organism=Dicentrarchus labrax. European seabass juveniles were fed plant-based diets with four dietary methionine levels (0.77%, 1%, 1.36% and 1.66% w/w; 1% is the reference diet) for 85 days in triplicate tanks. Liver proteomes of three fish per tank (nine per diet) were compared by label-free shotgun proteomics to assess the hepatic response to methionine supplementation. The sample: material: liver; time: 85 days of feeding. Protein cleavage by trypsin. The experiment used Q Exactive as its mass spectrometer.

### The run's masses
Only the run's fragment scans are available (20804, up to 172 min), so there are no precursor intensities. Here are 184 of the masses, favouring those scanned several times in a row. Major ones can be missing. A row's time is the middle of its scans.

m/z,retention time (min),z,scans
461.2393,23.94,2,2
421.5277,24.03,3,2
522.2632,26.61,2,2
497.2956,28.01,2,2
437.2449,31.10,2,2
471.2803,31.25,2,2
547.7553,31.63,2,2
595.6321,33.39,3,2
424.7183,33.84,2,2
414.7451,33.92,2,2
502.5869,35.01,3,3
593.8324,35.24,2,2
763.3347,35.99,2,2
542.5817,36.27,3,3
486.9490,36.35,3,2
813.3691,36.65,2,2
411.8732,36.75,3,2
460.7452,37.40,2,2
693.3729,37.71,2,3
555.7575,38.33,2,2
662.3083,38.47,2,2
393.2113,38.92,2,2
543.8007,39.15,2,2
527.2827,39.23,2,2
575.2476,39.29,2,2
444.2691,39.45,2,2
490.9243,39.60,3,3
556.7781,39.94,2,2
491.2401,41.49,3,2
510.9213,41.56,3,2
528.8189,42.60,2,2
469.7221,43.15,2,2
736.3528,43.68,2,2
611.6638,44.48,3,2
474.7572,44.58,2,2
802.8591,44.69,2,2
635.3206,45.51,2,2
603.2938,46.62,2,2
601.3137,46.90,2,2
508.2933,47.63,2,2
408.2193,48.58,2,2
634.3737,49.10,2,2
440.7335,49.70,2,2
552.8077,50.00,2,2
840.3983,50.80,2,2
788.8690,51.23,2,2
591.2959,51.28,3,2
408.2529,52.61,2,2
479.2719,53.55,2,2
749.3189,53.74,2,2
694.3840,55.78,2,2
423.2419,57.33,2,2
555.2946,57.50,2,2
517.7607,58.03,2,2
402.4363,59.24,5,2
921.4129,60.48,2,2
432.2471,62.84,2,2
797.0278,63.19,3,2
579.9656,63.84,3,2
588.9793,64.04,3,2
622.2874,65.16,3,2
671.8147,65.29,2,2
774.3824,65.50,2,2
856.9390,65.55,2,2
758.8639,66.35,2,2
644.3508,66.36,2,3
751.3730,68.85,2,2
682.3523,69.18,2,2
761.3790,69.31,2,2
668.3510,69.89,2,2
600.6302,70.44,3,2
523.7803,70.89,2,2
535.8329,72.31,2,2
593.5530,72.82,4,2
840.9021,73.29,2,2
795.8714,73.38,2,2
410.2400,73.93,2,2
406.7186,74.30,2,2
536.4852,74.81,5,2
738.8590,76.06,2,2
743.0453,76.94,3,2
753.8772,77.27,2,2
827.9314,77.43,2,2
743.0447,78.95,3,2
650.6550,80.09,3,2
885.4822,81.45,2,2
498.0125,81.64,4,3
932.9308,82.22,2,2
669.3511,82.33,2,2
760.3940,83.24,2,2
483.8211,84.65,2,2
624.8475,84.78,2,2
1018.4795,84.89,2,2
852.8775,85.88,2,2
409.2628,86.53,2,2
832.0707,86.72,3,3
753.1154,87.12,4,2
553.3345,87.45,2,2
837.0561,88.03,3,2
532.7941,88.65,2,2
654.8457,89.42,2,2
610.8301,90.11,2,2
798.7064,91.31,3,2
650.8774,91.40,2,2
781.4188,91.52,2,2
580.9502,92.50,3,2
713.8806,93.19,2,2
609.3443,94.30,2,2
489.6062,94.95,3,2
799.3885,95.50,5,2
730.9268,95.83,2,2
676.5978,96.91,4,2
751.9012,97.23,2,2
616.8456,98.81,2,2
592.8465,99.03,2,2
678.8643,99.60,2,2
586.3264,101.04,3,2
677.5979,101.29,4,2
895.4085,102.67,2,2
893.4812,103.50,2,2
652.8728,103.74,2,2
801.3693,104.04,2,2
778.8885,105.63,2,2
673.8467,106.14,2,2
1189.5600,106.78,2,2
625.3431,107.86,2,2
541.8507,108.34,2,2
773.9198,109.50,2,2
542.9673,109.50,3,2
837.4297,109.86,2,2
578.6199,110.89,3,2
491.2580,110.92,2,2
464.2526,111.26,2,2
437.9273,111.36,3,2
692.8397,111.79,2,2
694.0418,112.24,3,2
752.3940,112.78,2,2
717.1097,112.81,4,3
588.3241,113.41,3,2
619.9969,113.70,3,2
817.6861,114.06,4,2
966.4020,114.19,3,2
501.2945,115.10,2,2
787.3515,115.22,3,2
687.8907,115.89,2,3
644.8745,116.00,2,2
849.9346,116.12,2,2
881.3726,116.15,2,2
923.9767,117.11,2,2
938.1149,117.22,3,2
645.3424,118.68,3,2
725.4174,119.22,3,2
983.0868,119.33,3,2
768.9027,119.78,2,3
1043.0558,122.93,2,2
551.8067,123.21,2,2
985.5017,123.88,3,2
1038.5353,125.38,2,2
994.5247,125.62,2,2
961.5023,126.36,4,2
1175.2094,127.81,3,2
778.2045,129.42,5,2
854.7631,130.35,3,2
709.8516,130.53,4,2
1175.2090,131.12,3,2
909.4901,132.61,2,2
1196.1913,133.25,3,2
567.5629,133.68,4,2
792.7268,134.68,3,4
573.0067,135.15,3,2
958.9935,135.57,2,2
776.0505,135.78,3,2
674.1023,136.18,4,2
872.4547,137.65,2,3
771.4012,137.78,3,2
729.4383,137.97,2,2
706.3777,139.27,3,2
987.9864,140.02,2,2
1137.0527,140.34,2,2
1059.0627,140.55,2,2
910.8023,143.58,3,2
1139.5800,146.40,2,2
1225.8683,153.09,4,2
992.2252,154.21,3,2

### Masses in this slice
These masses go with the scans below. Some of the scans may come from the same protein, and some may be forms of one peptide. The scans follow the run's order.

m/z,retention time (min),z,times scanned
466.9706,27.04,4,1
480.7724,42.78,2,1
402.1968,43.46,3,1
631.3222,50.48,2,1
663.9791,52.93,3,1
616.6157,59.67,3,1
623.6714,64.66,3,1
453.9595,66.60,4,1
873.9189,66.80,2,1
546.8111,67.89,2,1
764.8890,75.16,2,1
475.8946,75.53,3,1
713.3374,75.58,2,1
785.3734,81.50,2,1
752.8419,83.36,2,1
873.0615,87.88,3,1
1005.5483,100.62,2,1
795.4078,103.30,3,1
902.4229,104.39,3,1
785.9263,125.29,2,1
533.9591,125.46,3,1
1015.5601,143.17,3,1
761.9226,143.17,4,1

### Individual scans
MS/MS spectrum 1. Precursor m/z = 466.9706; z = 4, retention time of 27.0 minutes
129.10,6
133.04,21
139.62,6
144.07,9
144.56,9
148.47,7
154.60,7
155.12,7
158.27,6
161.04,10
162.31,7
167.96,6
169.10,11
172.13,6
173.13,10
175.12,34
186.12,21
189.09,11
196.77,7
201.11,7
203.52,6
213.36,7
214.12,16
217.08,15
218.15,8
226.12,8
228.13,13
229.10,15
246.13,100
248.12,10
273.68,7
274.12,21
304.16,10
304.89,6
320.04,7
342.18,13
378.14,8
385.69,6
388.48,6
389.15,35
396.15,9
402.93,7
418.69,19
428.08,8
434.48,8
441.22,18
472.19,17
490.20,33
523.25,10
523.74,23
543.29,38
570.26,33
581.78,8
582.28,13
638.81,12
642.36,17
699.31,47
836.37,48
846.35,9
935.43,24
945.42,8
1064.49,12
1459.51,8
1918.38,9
Peak assignments: y1 at 175.12; y2 at 304.16; y3 at 441.22; y4 at 570.26; y5 at 699.31; y6 at 836.37; y6++ at 418.69; y7 at 935.43; y9++ at 581.78; y10++ at 638.81; b2 at 274.12; b3 at 389.15; b4 at 490.20; y8-H2O++ at 523.25; y8-NH3++ at 523.74; b4-H2O at 472.19; a1 at 133.04; a2 at 246.13; internal VN-CO at 186.12; internal DT-CO at 189.09; internal VN at 214.12; internal DT at 217.08; internal VQ at 228.13; internal NVQ at 342.18; internal HEE-H2O at 378.14; internal HEE at 396.15
Proposed peptide: C(cam)IDTVNVQVHEEHER
Assignment confidence: firm
Protein: IQ motif containing GTPase activating protein 2 (iqgap2, A0A8C4IQQ0)

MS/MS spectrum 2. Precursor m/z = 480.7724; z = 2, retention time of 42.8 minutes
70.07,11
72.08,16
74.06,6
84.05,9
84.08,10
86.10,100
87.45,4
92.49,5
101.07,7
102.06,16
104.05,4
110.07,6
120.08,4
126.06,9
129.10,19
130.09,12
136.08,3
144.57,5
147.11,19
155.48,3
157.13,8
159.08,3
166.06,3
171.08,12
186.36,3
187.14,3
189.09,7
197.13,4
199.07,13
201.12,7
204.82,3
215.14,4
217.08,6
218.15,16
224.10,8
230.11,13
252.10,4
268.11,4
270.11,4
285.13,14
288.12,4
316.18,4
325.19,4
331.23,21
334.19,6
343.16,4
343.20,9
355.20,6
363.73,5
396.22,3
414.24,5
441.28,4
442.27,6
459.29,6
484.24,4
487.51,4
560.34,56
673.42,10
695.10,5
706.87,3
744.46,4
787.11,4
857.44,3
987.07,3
Peak assignments: y1 at 147.11; y2 at 218.15; y3 at 331.23; y4 at 459.29; y5 at 560.34; y6 at 673.42; y7 at 744.46; b2 at 217.08; b3 at 288.12; y1-H2O at 129.10; y1-NH3 at 130.09; y2-NH3 at 201.12; y4-H2O at 441.28; y4-NH3 at 442.27; y7-H2O++ at 363.73; b2-H2O at 199.07; b3-H2O at 270.11; b5-H2O at 484.24; a1 at 102.06; a2 at 189.09; internal SA at 159.08; internal LT-CO at 187.14; internal LT-H2O at 197.13; internal LT at 215.14; internal TQ at 230.11; internal LTQ-H2O at 325.19; internal LTQ at 343.20; internal ALTQ at 414.24; immonium T at 74.06; immonium E-H2O at 84.05; immonium K-NH3 at 84.08; immonium L/I at 86.10; immonium Q at 101.07
Proposed peptide: ESALTQLAK
Assignment confidence: firm
Protein: IQ motif containing GTPase activating protein 2 (iqgap2, A0A8C4IQQ0)

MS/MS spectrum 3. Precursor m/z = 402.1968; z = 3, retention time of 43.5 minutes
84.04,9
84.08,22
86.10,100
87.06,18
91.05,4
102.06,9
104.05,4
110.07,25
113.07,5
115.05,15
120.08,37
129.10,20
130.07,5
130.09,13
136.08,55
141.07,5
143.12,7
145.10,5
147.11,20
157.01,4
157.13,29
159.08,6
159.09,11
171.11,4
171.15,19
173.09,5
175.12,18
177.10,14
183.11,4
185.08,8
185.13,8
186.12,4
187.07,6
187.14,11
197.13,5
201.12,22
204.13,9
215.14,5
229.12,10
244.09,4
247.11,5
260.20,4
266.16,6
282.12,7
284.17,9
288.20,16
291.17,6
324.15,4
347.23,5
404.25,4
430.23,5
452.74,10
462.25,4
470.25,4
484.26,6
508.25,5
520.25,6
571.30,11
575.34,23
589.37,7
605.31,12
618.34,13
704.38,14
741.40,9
Peak assignments: y1 at 147.11; y2 at 284.17; y3 at 470.25; y4 at 571.30; y6 at 741.40; y7++ at 452.74; b2 at 115.05; y1-H2O at 129.10; y1-NH3 at 130.09; y2-H2O at 266.16; y8-H2O++ at 508.25; a2 at 87.06; internal GGE at 244.09; immonium E-H2O at 84.04; immonium K-NH3 at 84.08; immonium L/I at 86.10; immonium E at 102.06; immonium H at 110.07; immonium Y at 136.08; immonium W at 159.09
Proposed peptide: GGGEYGLTWHK
Assignment confidence: firm
Protein: Prolyl endopeptidase (LOC127358302, A0A8P4K7C4)

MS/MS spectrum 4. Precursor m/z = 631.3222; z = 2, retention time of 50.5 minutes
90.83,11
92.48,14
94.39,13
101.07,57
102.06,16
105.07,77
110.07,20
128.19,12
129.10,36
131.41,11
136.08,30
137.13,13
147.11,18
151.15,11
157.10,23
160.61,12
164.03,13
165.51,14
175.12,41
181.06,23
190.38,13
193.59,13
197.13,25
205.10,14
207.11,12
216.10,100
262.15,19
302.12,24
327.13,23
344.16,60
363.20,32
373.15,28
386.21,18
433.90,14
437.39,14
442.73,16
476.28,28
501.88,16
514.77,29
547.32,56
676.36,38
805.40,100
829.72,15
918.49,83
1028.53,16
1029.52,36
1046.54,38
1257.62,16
Peak assignments: y1 at 175.12; y2 at 262.15; y3 at 363.20; y4 at 476.28; y5 at 547.32; y6 at 676.36; y7 at 805.40; y8 at 918.49; y9 at 1046.54; b2 at 216.10; b3 at 344.16; y9-H2O at 1028.53; y9-NH3 at 1029.52; y9-H2O++ at 514.77; b3-NH3 at 327.13; immonium Q at 101.07; immonium E at 102.06
Proposed peptide: SQQLEEALTSR
Assignment confidence: firm
Protein: Plectin (A0A8C4ESC3)

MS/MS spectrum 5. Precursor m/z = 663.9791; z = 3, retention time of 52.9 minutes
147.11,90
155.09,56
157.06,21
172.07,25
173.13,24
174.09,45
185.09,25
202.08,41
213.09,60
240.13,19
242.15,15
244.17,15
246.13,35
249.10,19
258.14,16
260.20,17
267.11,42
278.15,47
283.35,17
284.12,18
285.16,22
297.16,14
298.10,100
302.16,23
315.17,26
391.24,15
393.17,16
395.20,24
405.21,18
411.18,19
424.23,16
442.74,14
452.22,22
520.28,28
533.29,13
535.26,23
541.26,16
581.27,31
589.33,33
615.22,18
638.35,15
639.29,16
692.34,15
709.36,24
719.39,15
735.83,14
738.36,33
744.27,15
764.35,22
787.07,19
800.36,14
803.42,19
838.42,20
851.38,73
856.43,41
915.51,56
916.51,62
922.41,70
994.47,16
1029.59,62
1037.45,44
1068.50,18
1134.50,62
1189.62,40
Peak assignments: y1 at 147.11; y2 at 278.15; y3 at 391.24; y4 at 520.28; y6 at 764.35; y7 at 851.38; y8 at 922.41; y9 at 1037.45; y10 at 1134.50; b2 at 202.08; b3 at 315.17; b4 at 452.22; b5 at 581.27; b6 at 709.36; b7 at 856.43; b13++ at 735.83; b3-H2O at 297.16; b7-H2O at 838.42; a2 at 174.09; a4 at 424.23; internal PD-CO at 185.09; internal PD at 213.09; internal EK-H2O at 240.13; internal HE-H2O at 249.10; internal EK at 258.14; internal HE at 267.11; internal PDA at 284.12; internal HEK at 395.20; internal EKF at 405.21; internal PDASED at 615.22
Proposed peptide: NSLHEKFPDASEDELMK
Assignment confidence: firm
Protein: IQ motif containing GTPase activating protein 2 (iqgap2, A0A8C4IQQ0)

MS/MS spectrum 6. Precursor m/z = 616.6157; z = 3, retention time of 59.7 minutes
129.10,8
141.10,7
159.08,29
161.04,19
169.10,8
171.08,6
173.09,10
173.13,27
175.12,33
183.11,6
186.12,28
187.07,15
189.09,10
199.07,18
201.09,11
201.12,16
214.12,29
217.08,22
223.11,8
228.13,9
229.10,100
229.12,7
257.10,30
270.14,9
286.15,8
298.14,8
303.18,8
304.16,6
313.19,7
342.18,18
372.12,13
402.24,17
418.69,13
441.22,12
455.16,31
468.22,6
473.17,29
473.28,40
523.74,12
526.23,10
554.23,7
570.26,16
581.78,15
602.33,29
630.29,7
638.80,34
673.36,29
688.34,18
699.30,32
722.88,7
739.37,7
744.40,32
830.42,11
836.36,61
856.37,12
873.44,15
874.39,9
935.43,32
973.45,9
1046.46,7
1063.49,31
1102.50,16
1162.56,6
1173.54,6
Compared with scan 1, the neutral mass is about 17.03 Da lighter. Recurring here: scan 1's y3, y4, y5, y6, y6++, y7, y9++ and y10++. Moved by the same mass: scan 1's b2 to 257.10, b3 to 372.12, b4 to 473.17.
Peak assignments: y1 at 175.12; y2 at 304.16; y3 at 441.22; y4 at 570.26; y5 at 699.30; y6 at 836.36; y6++ at 418.69; y7 at 935.43; y7++ at 468.22; y8 at 1063.49; y9 at 1162.56; y9++ at 581.78; y10++ at 638.80; y11++ at 688.34; b2 at 257.10; b3 at 372.12; b4 at 473.17; y2-H2O at 286.15; y8-NH3 at 1046.46; y8-NH3++ at 523.74; y10-NH3++ at 630.29; b4-H2O at 455.16; b5-H2O at 554.23; a2 at 229.10; internal TV-CO at 173.13; internal TV-H2O at 183.11; internal VN-CO at 186.12; internal DT-CO at 189.09; internal DT-H2O at 199.07; internal TV at 201.12; internal VN at 214.12; internal DT at 217.08; internal VQ at 228.13; internal ID at 229.12; internal VNV at 313.19; internal NVQ at 342.18
Proposed peptide: C(pyrocam)IDTVNVQVHEEHER
Assignment confidence: fair
Protein: IQ motif containing GTPase activating protein 2 (iqgap2, A0A8C4IQQ0), if the peptide is right

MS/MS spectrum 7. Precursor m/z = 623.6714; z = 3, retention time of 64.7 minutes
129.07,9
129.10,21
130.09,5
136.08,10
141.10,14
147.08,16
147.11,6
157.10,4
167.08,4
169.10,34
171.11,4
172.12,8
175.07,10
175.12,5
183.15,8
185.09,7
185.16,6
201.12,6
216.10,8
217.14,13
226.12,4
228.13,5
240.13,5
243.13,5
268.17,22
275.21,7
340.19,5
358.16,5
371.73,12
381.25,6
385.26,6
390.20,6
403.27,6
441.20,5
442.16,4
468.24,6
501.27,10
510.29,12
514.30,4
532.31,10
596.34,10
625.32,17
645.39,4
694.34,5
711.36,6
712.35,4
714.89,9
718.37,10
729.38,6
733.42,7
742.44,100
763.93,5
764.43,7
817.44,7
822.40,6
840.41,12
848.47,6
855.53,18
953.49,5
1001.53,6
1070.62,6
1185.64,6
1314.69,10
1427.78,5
Peak assignments: y1 at 147.11; y2 at 275.21; y3 at 403.27; y4 at 532.31; y5 at 645.39; y6 at 742.44; y6++ at 371.73; y7 at 855.53; y9 at 1070.62; y10 at 1185.64; y11 at 1314.69; y12 at 1427.78; y13++ at 763.93; b2 at 175.07; y1-H2O at 129.10; y1-NH3 at 130.09; y3-H2O at 385.26; y4-H2O at 514.30; a2 at 147.08; internal PAV at 268.17; internal PLE at 340.19; internal LED at 358.16; internal PAVL at 381.25; internal PLEQ at 468.24; internal PAVLE at 510.29; internal PLEQK at 596.34; internal PAVLED at 625.32; y13++ iso1 at 764.43
Proposed peptide: SSPAVLEDSQLPLEQKK
Assignment confidence: firm
Protein: IQ motif containing GTPase activating protein 2 (iqgap2, A0A8C4IQQ0)

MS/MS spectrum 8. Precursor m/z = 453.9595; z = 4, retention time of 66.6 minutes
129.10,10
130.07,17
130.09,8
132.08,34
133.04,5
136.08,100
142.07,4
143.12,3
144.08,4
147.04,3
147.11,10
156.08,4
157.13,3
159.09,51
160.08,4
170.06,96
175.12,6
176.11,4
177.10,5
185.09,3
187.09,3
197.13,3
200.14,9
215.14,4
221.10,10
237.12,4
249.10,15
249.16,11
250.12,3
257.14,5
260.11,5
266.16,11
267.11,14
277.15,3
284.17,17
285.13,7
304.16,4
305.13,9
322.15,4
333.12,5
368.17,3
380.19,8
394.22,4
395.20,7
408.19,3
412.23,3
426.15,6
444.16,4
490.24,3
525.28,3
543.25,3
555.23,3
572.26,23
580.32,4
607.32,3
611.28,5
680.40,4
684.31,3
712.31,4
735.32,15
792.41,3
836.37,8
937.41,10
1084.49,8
Peak assignments: y1 at 147.11; y2 at 284.17; y3 at 412.23; y4 at 572.26; y5 at 735.32; y5++ at 368.17; y6 at 836.37; y7 at 937.41; y8 at 1084.49; y9++ at 611.28; y1-H2O at 129.10; y1-NH3 at 130.09; y2-H2O at 266.16; y3-H2O at 394.22; y3-NH3 at 395.20; y4-NH3 at 555.23; a2 at 322.15; internal EH-H2O at 249.10; internal YL-CO at 249.16; internal HF-CO at 257.14; internal EH at 267.11; internal YL at 277.15; internal HF at 285.13; internal LEH at 380.19; internal C(cam)QH at 426.15; internal YLEH at 543.25; immonium C(cam) at 133.04; immonium Y at 136.08; immonium W at 159.09
Proposed peptide: WYLEHFTTYC(cam)QHK
Assignment confidence: firm
Protein: IQ motif containing GTPase activating protein 2 (iqgap2, A0A8C4IQQ0)

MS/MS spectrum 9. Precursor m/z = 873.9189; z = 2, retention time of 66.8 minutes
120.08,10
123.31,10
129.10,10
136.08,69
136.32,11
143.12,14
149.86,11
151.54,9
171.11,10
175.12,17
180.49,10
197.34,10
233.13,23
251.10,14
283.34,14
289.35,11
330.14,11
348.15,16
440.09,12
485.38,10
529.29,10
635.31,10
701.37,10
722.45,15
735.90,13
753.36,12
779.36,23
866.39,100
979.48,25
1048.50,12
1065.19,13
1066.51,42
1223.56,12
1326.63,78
Peak assignments: y1 at 175.12; y7 at 635.31; y9 at 779.36; y10 at 866.39; y11 at 979.48; y12 at 1066.51; y14 at 1326.63; b2 at 171.11; y12-H2O at 1048.50; a2 at 143.12; internal YS at 251.10; internal YSP-H2O at 330.14; internal YSP at 348.15; immonium Y at 136.08
Proposed peptide: GLYSPYSISGSGSATGSR
Assignment confidence: good
Protein: Plectin (A0A8C4ESC3)

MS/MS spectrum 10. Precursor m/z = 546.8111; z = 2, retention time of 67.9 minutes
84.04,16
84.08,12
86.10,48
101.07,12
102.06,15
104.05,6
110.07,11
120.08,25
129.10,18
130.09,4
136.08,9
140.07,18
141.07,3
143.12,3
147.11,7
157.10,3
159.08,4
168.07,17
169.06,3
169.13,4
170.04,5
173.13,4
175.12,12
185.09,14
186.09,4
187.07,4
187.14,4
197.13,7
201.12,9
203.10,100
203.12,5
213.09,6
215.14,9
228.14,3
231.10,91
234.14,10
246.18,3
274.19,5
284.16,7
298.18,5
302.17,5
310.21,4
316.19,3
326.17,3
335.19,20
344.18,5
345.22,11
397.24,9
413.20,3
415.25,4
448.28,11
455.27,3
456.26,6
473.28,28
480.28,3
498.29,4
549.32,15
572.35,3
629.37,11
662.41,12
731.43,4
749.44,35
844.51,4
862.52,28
Peak assignments: y1 at 147.11; y2 at 234.14; y3 at 335.19; y4 at 448.28; y5 at 549.32; y6 at 662.41; y7 at 749.44; y8 at 862.52; b2 at 231.10; b3 at 344.18; y1-H2O at 129.10; y1-NH3 at 130.09; y7-H2O at 731.43; y8-H2O at 844.51; b2-H2O at 213.09; b3-H2O at 326.17; b4-H2O at 413.20; a2 at 203.10; a3 at 316.19; internal LS-CO at 173.13; internal LT-CO at 187.14; internal LT-H2O at 197.13; internal LS at 201.12; internal LT at 215.14; internal SLT-H2O at 284.16; internal SLT at 302.17; internal LSLT at 415.25; immonium E-H2O at 84.04; immonium K-NH3 at 84.08; immonium L/I at 86.10; immonium E at 102.06
Proposed peptide: TELSLTLTSK
Assignment confidence: firm
Protein: IQ motif containing GTPase activating protein 2 (iqgap2, A0A8C4IQQ0)

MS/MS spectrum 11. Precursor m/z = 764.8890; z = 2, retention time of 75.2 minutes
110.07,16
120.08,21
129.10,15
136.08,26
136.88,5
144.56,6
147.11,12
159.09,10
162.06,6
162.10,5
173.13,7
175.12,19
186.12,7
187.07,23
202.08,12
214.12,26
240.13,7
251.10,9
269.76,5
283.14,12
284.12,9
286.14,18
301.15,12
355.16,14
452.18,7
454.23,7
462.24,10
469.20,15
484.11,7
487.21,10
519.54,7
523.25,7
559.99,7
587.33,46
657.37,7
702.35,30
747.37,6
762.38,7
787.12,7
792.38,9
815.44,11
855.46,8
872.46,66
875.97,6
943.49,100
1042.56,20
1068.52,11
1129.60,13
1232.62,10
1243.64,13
Peak assignments: y1 at 175.12; y5 at 587.33; y6 at 702.35; y7 at 815.44; y8 at 872.46; y9 at 943.49; y10 at 1042.56; y11 at 1129.60; y12 at 1243.64; b2 at 187.07; b3 at 286.14; b5 at 487.21; b5-H2O at 469.20; internal VN-CO at 186.12; internal NS at 202.08; internal VN at 214.12; internal VNS-H2O at 283.14; internal VNS at 301.15
Proposed peptide: DAVNSVAGLDGNLQR
Assignment confidence: firm
Protein: Plectin (A0A8C4ESC3)

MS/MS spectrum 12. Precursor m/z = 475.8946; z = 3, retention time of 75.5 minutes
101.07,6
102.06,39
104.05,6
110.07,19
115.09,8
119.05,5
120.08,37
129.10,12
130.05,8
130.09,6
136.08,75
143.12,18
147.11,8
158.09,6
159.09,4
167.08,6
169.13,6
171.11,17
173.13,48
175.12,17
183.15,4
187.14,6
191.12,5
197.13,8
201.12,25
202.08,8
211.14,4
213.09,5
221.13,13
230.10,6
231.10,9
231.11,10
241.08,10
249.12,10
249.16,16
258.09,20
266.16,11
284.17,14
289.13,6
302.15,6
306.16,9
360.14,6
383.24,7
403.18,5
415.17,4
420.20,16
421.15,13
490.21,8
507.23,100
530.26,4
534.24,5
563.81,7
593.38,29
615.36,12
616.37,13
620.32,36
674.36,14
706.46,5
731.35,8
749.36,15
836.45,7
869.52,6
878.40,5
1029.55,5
Peak assignments: y1 at 175.12; y2 at 306.16; y3 at 420.20; y4 at 507.23; y5 at 620.32; y6 at 749.36; y7 at 878.40; b2 at 171.11; y1-NH3 at 158.09; y2-NH3 at 289.13; y3-NH3 at 403.18; y4-NH3 at 490.21; y5-NH3++ at 302.15; y6-H2O at 731.35; b5-H2O at 530.26; a2 at 143.12; internal TEE at 360.14; immonium E at 102.06; immonium M at 104.05; immonium F at 120.08
Proposed peptide: VAFTEEEISNMR
Assignment confidence: firm
Protein: IQ motif containing GTPase activating protein 2 (iqgap2, A0A8C4IQQ0)

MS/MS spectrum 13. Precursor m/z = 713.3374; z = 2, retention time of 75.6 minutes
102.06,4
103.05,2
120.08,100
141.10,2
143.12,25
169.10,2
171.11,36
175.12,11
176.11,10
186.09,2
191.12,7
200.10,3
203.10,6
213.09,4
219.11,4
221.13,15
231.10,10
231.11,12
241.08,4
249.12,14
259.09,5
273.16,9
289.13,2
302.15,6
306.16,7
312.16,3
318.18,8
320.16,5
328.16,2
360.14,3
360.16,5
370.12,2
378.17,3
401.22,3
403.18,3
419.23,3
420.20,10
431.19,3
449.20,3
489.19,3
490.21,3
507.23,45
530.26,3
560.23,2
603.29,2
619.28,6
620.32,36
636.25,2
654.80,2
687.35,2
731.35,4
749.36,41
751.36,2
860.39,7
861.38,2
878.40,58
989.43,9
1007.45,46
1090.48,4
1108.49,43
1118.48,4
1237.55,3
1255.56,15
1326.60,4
The same neutral mass as scan 12, at another charge and at about the same time. Shared peaks include scan 12's b2, y1, y2, y3, y4, y5, y6 and y7.
Peak assignments: y1 at 175.12; y2 at 306.16; y3 at 420.20; y4 at 507.23; y5 at 620.32; y6 at 749.36; y7 at 878.40; y8 at 1007.45; y9 at 1108.49; y10 at 1255.56; y11 at 1326.60; b2 at 171.11; b3 at 318.18; b4 at 419.23; y2-NH3 at 289.13; y3-NH3 at 403.18; y4-NH3 at 490.21; y5-NH3 at 603.29; y6-H2O at 731.35; y7-H2O at 860.39; y7-NH3 at 861.38; y7-NH3++ at 431.19; y8-H2O at 989.43; y9-H2O at 1090.48; y10-H2O at 1237.55; y10-H2O++ at 619.28; y11-H2O++ at 654.80; b4-H2O at 401.22; b5-H2O at 530.26; a2 at 143.12; internal AF-CO at 191.12; internal TE-CO at 203.10; internal TE-H2O at 213.09; internal AF at 219.11; internal FT-CO at 221.13; internal TE at 231.10; internal FT-H2O at 231.11; internal EE-H2O at 241.08; internal FT at 249.12; internal EE at 259.09; internal AFT-H2O at 302.15; internal AFT at 320.16; internal TEE at 360.14; internal FTE at 378.17; internal AFTE at 449.20; internal TEEE at 489.19; immonium E at 102.06; immonium F at 120.08
Proposed peptide: VAFTEEEISNMR
Assignment confidence: firm
Protein: IQ motif containing GTPase activating protein 2 (iqgap2, A0A8C4IQQ0)

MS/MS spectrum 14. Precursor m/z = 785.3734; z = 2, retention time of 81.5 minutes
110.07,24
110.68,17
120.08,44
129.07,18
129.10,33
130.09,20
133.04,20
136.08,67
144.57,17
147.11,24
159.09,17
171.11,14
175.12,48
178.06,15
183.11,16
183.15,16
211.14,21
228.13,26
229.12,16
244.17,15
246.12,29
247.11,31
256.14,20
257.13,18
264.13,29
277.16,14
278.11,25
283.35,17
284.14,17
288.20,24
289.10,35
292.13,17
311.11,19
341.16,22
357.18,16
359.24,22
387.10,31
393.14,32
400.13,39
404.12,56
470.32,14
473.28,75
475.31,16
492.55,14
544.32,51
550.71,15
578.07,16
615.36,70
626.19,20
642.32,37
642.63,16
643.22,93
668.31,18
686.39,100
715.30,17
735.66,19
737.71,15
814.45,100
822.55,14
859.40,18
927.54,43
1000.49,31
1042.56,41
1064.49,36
Peak assignments: y1 at 175.12; y2 at 288.20; y3 at 359.24; y5 at 473.28; y6 at 544.32; y7 at 615.36; y8 at 686.39; y9 at 814.45; y10 at 927.54; y11 at 1042.56; b3 at 400.13; b5 at 643.22; b5-NH3 at 626.19; internal AAGG at 257.13; internal QDL at 357.18; internal C(cam)QD at 404.12; immonium C(cam) at 133.04
Proposed peptide: (pyro)-QQC(cam)QDLQAAAGGALR
Assignment confidence: firm
Protein: Xylulose kinase (xylb, A0A8C4E9E2)

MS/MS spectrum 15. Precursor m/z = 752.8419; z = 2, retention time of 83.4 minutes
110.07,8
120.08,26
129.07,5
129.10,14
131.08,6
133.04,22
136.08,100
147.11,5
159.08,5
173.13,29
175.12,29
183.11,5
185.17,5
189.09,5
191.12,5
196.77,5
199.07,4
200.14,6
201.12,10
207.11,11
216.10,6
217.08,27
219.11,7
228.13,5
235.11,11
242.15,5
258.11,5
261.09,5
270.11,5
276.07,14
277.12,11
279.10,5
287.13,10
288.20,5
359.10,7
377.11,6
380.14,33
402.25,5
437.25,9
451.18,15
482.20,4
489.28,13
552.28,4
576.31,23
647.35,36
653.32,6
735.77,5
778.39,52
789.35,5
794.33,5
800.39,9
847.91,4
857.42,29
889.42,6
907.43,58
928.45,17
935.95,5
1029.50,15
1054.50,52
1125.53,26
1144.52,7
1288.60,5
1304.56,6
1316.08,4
Peak assignments: y1 at 175.12; y2 at 288.20; y3 at 402.25; y4 at 489.28; y5 at 576.31; y6 at 647.35; y7 at 778.39; y8 at 907.43; y9 at 1054.50; y10 at 1125.53; y11 at 1288.60; b2 at 217.08; b3 at 380.14; b4 at 451.18; y8-H2O at 889.42; b2-H2O at 199.07; a2 at 189.09; internal AS-CO at 131.08; internal AS at 159.08; internal AF-CO at 191.12; internal NI-CO at 200.14; internal YA-CO at 207.11; internal AF at 219.11; internal NI at 228.13; internal YA at 235.11; internal EM at 261.09; internal FE at 277.12; internal DY at 279.10; immonium F at 120.08; immonium Y at 136.08
Proposed peptide: TDYAFEMASSNIR
Assignment confidence: firm
Protein: Hydroxyacid-oxoacid transhydrogenase, mitochondrial (adhfe1, A0A8P4GFW0)

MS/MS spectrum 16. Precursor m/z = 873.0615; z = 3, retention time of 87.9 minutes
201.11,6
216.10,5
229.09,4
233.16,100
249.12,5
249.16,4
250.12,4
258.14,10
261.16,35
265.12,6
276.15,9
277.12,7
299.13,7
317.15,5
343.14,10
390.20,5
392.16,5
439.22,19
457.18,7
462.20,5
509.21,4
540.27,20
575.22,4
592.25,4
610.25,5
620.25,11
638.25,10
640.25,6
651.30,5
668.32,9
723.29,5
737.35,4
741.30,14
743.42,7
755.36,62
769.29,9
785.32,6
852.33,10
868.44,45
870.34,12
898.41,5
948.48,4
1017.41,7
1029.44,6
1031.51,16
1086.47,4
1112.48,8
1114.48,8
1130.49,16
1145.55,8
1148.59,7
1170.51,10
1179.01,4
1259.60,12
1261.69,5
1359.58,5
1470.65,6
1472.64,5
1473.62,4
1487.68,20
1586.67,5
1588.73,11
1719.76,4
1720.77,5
Peak assignments: y2 at 276.15; y3 at 439.22; y4 at 540.27; y5 at 668.32; y6 at 755.36; y7 at 868.44; y8 at 1031.51; y9 at 1145.55; y10 at 1259.60; y12 at 1487.68; y13 at 1588.73; y14 at 1719.76; y19++ at 1114.48; y20++ at 1179.01; b2 at 261.16; b3 at 390.20; b8 at 898.41; b9 at 1029.44; b10 at 1130.49; b14 at 1586.67; y2-H2O at 258.14; y5-NH3 at 651.30; y6-H2O at 737.35; y12-NH3 at 1470.65; y20-NH3++ at 1170.51; b10-H2O at 1112.48; b14-NH3++ at 785.32; a2 at 233.16; internal SQ at 216.10; internal NN at 229.09; internal FE-CO at 249.12; internal TY at 265.12; internal FE at 277.12; internal SQT-H2O at 299.13; internal SQT at 317.15; internal PMN at 343.14; internal NNY at 392.16; internal PMNN at 457.18; internal PMNNY at 620.25; y14 iso1 at 1720.77
Proposed peptide: LFEGENAHMTPMNNYISQTYEK
Assignment confidence: firm
Protein: IQ motif containing GTPase activating protein 2 (iqgap2, A0A8C4IQQ0)

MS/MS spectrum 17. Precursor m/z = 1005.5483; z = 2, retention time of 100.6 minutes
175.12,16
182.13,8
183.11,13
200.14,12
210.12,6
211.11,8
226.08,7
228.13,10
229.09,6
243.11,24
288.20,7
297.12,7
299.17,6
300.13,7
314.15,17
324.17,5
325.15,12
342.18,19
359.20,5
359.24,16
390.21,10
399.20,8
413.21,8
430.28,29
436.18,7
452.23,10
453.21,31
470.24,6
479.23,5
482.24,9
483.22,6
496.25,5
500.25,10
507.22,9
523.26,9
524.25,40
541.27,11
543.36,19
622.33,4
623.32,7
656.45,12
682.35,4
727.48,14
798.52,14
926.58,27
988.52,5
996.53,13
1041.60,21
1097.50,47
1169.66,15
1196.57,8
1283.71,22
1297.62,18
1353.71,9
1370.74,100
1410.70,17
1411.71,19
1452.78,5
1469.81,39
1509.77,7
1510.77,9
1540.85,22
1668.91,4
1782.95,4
Peak assignments: y1 at 175.12; y2 at 288.20; y3 at 359.24; y4 at 430.28; y5 at 543.36; y6 at 656.45; y7 at 727.48; y8 at 798.52; y9 at 926.58; y10 at 1041.60; y11 at 1169.66; y12 at 1283.71; y13 at 1370.74; y14 at 1469.81; y15 at 1540.85; y16 at 1668.91; y17 at 1782.95; b2 at 228.13; b3 at 342.18; b4 at 470.24; b5 at 541.27; y13-NH3 at 1353.71; y14-NH3 at 1452.78; b2-H2O at 210.12; b2-NH3 at 211.11; b3-H2O at 324.17; b3-NH3 at 325.15; b4-H2O at 452.23; b4-NH3 at 453.21; b5-H2O at 523.26; b5-NH3 at 524.25; b6-H2O at 622.33; b6-NH3 at 623.32; a2 at 200.14; precursor-H2O++ at 996.53; internal NQ at 243.11; internal QAV at 299.17; internal NQA at 314.15; internal VNQA at 413.21
Proposed peptide: QVNQAVSNQDQAALLAALR
Assignment confidence: good
Protein: IQ motif containing GTPase activating protein 2 (iqgap2, A0A8C4IQQ0)

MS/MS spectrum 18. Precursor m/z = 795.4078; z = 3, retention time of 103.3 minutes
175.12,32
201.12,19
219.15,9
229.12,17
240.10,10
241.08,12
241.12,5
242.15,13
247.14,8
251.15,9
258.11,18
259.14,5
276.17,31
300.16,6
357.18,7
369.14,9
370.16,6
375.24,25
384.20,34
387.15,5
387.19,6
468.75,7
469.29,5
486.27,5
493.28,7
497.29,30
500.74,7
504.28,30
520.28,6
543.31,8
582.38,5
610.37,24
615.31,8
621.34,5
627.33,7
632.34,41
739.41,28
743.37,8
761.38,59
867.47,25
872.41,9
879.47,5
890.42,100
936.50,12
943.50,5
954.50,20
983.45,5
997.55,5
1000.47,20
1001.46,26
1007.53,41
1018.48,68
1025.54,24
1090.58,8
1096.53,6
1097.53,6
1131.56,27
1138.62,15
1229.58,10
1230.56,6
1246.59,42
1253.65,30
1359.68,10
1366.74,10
Peak assignments: y1 at 175.12; y2 at 276.17; y3 at 375.24; y4 at 504.28; y5 at 632.34; y6 at 761.38; y7 at 890.42; y8 at 1018.48; y9 at 1131.56; y10 at 1246.59; y11 at 1359.68; b2 at 247.14; b3 at 384.20; b4 at 497.29; b5 at 610.37; b6 at 739.41; b7 at 867.47; b8 at 954.50; b9 at 1025.54; b10 at 1138.62; b11 at 1253.65; b11++ at 627.33; b12 at 1366.74; y2-NH3 at 259.14; y4-H2O at 486.27; y5-NH3 at 615.31; y6-H2O at 743.37; y7-H2O at 872.41; y8-H2O at 1000.47; y8-NH3 at 1001.46; y8-H2O++ at 500.74; b8-H2O at 936.50; b8-H2O++ at 468.75; b9-H2O at 1007.53; a2 at 219.15; a4 at 469.29; a5 at 582.38; a9 at 997.55; internal VT at 201.12; internal LD at 229.12; internal EQ-H2O at 240.10; internal LQ at 242.15; internal HL at 251.15; internal EQ at 258.11; internal ALD at 300.16; internal DLQ at 357.18; internal QEE-H2O at 369.14; internal QEE at 387.15; internal SALD at 387.19; internal HLLE at 493.28
Proposed peptide: FVHLLEQSALDLQEEQEVTR
Assignment confidence: firm
Protein: IQ motif containing GTPase activating protein 2 (iqgap2, A0A8C4IQQ0)

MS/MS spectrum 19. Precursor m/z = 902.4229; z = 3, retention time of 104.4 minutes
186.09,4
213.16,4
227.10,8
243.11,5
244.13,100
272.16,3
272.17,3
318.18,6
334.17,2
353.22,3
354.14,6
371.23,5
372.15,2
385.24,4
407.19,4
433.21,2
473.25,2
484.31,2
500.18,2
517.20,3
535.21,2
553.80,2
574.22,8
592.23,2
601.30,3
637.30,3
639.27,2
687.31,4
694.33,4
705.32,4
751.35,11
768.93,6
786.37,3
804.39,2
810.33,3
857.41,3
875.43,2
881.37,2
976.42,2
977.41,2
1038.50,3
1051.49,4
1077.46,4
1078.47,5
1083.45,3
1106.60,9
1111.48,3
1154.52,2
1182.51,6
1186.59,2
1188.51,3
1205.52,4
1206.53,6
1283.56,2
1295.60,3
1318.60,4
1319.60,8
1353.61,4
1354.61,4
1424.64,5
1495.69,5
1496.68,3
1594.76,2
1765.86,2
Peak assignments: y2 at 244.13; y3 at 407.19; b4 at 372.15; b5 at 535.21; b6 at 592.23; b7 at 705.32; b8 at 804.39; b9 at 875.43; y2-NH3 at 227.10; b4-H2O at 354.14; b5-H2O at 517.20; b6-H2O at 574.22; b7-H2O at 687.31; b8-H2O at 786.37; b9-H2O at 857.41; internal GQ at 186.09; internal LV at 213.16; internal GGQ at 243.11; internal YGL at 334.17
Proposed peptide: EGGQYGLVAAC(cam)AAGGQGHAMVIEAYPQ
Assignment confidence: good
Protein: Trifunctional enzyme subunit beta, mitochondrial (hadhb, A0A8C4DLP6)

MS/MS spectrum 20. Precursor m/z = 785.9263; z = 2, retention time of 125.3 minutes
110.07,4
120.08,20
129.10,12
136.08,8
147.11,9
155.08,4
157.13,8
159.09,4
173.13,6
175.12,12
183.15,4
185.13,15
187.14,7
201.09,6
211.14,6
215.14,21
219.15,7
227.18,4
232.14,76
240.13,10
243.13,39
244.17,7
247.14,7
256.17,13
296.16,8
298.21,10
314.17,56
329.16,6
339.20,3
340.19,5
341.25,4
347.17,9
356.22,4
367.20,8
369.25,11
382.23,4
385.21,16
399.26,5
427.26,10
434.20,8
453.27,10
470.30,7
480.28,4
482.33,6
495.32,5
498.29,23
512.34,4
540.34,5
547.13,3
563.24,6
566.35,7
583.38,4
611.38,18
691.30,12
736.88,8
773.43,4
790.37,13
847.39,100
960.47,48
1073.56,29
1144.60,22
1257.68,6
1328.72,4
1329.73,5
Peak assignments: y1 at 175.12; y2 at 232.14; y3 at 347.17; y4 at 434.20; y5 at 563.24; y6 at 691.30; y7 at 790.37; y8 at 847.39; y9 at 960.47; y10 at 1073.56; y11 at 1144.60; y12 at 1257.68; y13 at 1328.72; b2 at 243.13; b3 at 314.17; b4 at 427.26; b5 at 498.29; b6 at 611.38; y3-H2O at 329.16; b3-H2O at 296.16; b5-H2O at 480.28; a2 at 215.14; a4 at 399.26; a5 at 470.30; a6 at 583.38; internal AL-CO at 157.13; internal AL at 185.13; internal EA at 201.09; internal LL at 227.18; internal ALA at 256.17; internal LAL at 298.21; internal ALAL at 369.25; internal EALA at 385.21; y13 iso1 at 1329.73
Proposed peptide: LEALALLGVQESN(deam)GR
Assignment confidence: firm
Protein: IQ motif containing GTPase activating protein 2 (iqgap2, A0A8C4IQQ0)

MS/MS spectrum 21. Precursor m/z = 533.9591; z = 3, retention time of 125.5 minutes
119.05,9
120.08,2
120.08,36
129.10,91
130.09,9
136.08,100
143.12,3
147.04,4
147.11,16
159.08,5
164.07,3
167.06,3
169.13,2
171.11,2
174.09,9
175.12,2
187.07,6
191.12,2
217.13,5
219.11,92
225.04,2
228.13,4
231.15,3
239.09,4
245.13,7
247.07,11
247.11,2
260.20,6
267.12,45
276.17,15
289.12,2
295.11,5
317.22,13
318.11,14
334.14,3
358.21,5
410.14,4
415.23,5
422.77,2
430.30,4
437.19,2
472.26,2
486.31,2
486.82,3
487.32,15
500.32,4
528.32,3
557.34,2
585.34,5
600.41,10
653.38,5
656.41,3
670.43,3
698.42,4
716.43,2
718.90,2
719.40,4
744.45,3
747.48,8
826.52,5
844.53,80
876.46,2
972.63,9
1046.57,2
Peak assignments: y1 at 147.11; y2 at 260.20; y3 at 317.22; y4 at 430.30; y5 at 487.32; y6 at 600.41; y7 at 747.48; y8 at 844.53; y8++ at 422.77; y9 at 972.63; y9++ at 486.82; y12++ at 653.38; y13++ at 718.90; b2 at 295.11; b3 at 410.14; y1-H2O at 129.10; y1-NH3 at 130.09; a2 at 267.12; internal LG-CO at 143.12; internal DA-CO at 159.08; internal LG at 171.11; internal DA at 187.07; internal AF-CO at 191.12; internal PF-CO at 217.13; internal AF at 219.11; internal GIG at 228.13; internal PF at 245.13; internal MD at 247.07; internal FK at 276.17; internal MDA at 318.11; internal DAF at 334.14; internal PFL at 358.21; internal PFLG at 415.23; internal KPFL at 486.31; internal PFLGI at 528.32; internal PFLGIG at 585.34; immonium F at 120.08; immonium Y at 136.08
Proposed peptide: YMDAFKPFLGIGLK
Assignment confidence: firm
Protein: Importin N-terminal domain-containing protein (A0A8C4GGJ0)

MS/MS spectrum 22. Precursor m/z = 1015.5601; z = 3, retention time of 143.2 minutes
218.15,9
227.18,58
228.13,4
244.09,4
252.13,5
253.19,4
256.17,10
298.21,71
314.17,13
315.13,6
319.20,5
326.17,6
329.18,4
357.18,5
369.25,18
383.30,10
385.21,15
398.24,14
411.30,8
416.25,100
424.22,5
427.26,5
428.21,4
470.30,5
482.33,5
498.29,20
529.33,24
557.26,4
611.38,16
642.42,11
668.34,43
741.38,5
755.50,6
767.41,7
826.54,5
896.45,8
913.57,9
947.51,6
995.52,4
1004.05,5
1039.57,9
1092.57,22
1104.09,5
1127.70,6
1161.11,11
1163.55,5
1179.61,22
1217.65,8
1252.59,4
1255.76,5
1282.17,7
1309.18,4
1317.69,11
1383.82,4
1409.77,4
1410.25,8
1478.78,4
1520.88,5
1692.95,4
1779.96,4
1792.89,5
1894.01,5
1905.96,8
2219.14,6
Peak assignments: y2 at 218.15; y3 at 319.20; y4 at 416.25; y5 at 529.33; y6 at 642.42; y7 at 755.50; y8 at 826.54; y9 at 913.57; y11 at 1127.70; y12 at 1255.76; y13 at 1383.82; y14 at 1520.88; y17 at 1779.96; y18 at 1894.01; y18++ at 947.51; y19++ at 1004.05; y20++ at 1039.57; y21++ at 1104.09; y22++ at 1161.11; y23++ at 1217.65; y24++ at 1282.17; y25++ at 1317.69; b2 at 227.18; b3 at 298.21; b4 at 411.30; b5 at 482.33; b6 at 611.38; b14 at 1409.77; b21 at 2219.14; y4-H2O at 398.24; y5-H2O++ at 256.17; y7-H2O++ at 369.25; y25-NH3++ at 1309.18; a4 at 383.30; internal IN at 228.13; internal NE at 244.09; internal IAE at 314.17; internal NEA at 315.13; internal EIN at 357.18; internal AIAE at 385.21; internal IAEI at 427.26; internal AEIN at 428.21
Proposed peptide: IIAIAEINEALNSGDHQQTLSALLLPTAK
Assignment confidence: firm
Protein: IQ motif containing GTPase activating protein 2 (iqgap2, A0A8C4IQQ0)

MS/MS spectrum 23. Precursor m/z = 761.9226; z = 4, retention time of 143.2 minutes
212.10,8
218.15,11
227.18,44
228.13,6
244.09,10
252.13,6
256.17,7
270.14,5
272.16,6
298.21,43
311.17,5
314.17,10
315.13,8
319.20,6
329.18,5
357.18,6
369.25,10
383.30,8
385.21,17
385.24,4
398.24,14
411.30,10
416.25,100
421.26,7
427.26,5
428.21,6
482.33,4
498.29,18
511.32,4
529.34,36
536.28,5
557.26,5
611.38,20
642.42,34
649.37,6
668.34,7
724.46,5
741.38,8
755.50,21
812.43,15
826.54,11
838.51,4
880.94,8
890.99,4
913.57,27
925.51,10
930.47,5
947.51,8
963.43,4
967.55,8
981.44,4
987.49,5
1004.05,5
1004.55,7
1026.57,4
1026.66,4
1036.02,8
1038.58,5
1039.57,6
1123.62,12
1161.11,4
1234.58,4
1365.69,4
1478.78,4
The same neutral mass as scan 22, at another charge and at about the same time. Shared peaks include that scan's y6, y7, y8, y9, y18++, y19++, y20++ and y22++.
Peak assignments: y2 at 218.15; y3 at 319.20; y4 at 416.25; y5 at 529.34; y6 at 642.42; y7 at 755.50; y8 at 826.54; y9 at 913.57; y10 at 1026.66; y18++ at 947.51; y19++ at 1004.05; y20++ at 1039.57; y22++ at 1161.11; b2 at 227.18; b3 at 298.21; b4 at 411.30; b5 at 482.33; b6 at 611.38; b7 at 724.46; b8 at 838.51; b9 at 967.55; b10 at 1038.58; y4-H2O at 398.24; y5-H2O at 511.32; y5-H2O++ at 256.17; y7-H2O++ at 369.25; a4 at 383.30; internal IN at 228.13; internal NE at 244.09; internal PTA-H2O at 252.13; internal PTA at 270.14; internal LSA at 272.16; internal IAE at 314.17; internal NEA at 315.13; internal EIN at 357.18; internal AIAE at 385.21; internal LSAL at 385.24; internal IAEI at 427.26; internal AEIN at 428.21; y19++ iso1 at 1004.55
Proposed peptide: IIAIAEINEALNSGDHQQTLSALLLPTAK
Assignment confidence: firm
Protein: IQ motif containing GTPase activating protein 2 (iqgap2, A0A8C4IQQ0)

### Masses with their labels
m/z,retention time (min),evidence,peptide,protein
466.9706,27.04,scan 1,C(cam)IDTVNVQVHEEHER,iqgap2
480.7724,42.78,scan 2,ESALTQLAK,iqgap2
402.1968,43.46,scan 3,GGGEYGLTWHK,Prolyl endopeptidase (A0A8P4K7C4)
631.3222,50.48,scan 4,SQQLEEALTSR,Plectin (A0A8C4ESC3)
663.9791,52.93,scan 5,NSLHEKFPDASEDELMK,iqgap2
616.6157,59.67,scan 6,C(pyrocam)IDTVNVQVHEEHER (uncertain),"iqgap2, if the peptide is right"
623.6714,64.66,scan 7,SSPAVLEDSQLPLEQKK,iqgap2
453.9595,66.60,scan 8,WYLEHFTTYC(cam)QHK,iqgap2
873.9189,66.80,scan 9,GLYSPYSISGSGSATGSR,Plectin (A0A8C4ESC3)
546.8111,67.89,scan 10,TELSLTLTSK,iqgap2
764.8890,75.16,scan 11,DAVNSVAGLDGNLQR,Plectin (A0A8C4ESC3)
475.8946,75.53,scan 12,VAFTEEEISNMR,iqgap2
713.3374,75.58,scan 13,VAFTEEEISNMR,iqgap2
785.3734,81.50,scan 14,(pyro)-QQC(cam)QDLQAAAGGALR,xylb
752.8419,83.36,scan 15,TDYAFEMASSNIR,adhfe1
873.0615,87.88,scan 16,LFEGENAHMTPMNNYISQTYEK,iqgap2
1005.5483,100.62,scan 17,QVNQAVSNQDQAALLAALR,iqgap2
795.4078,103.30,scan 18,FVHLLEQSALDLQEEQEVTR,iqgap2
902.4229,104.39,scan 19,EGGQYGLVAAC(cam)AAGGQGHAMVIEAYPQ,hadhb
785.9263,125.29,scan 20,LEALALLGVQESN(deam)GR,iqgap2
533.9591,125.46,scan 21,YMDAFKPFLGIGLK,Importin N-terminal domain-containing protein (A0A8C4GGJ0)
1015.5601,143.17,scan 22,IIAIAEINEALNSGDHQQTLSALLLPTAK,iqgap2
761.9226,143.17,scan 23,IIAIAEINEALNSGDHQQTLSALLLPTAK,iqgap2

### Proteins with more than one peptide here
- Scans 1, 2, 5, 7, 8, 10, 12, 13, 16, 17, 18, 20, 22 and 23: 12 peptides of IQ motif containing GTPase activating protein 2 (iqgap2, A0A8C4IQQ0). These scans cover residues 172-183, 309-355, 523-566, 880-899, 1176-1192, 1247-1268, 1357-1375 and 1445-1461 of its 1664 residues. Scan 6 may belong here too.
- Scans 4, 9 and 11: 3 peptides of Plectin (A0A8C4ESC3). These scans cover residues 1056-1070, 1629-1639 and 4646-4663 of its 4704 residues.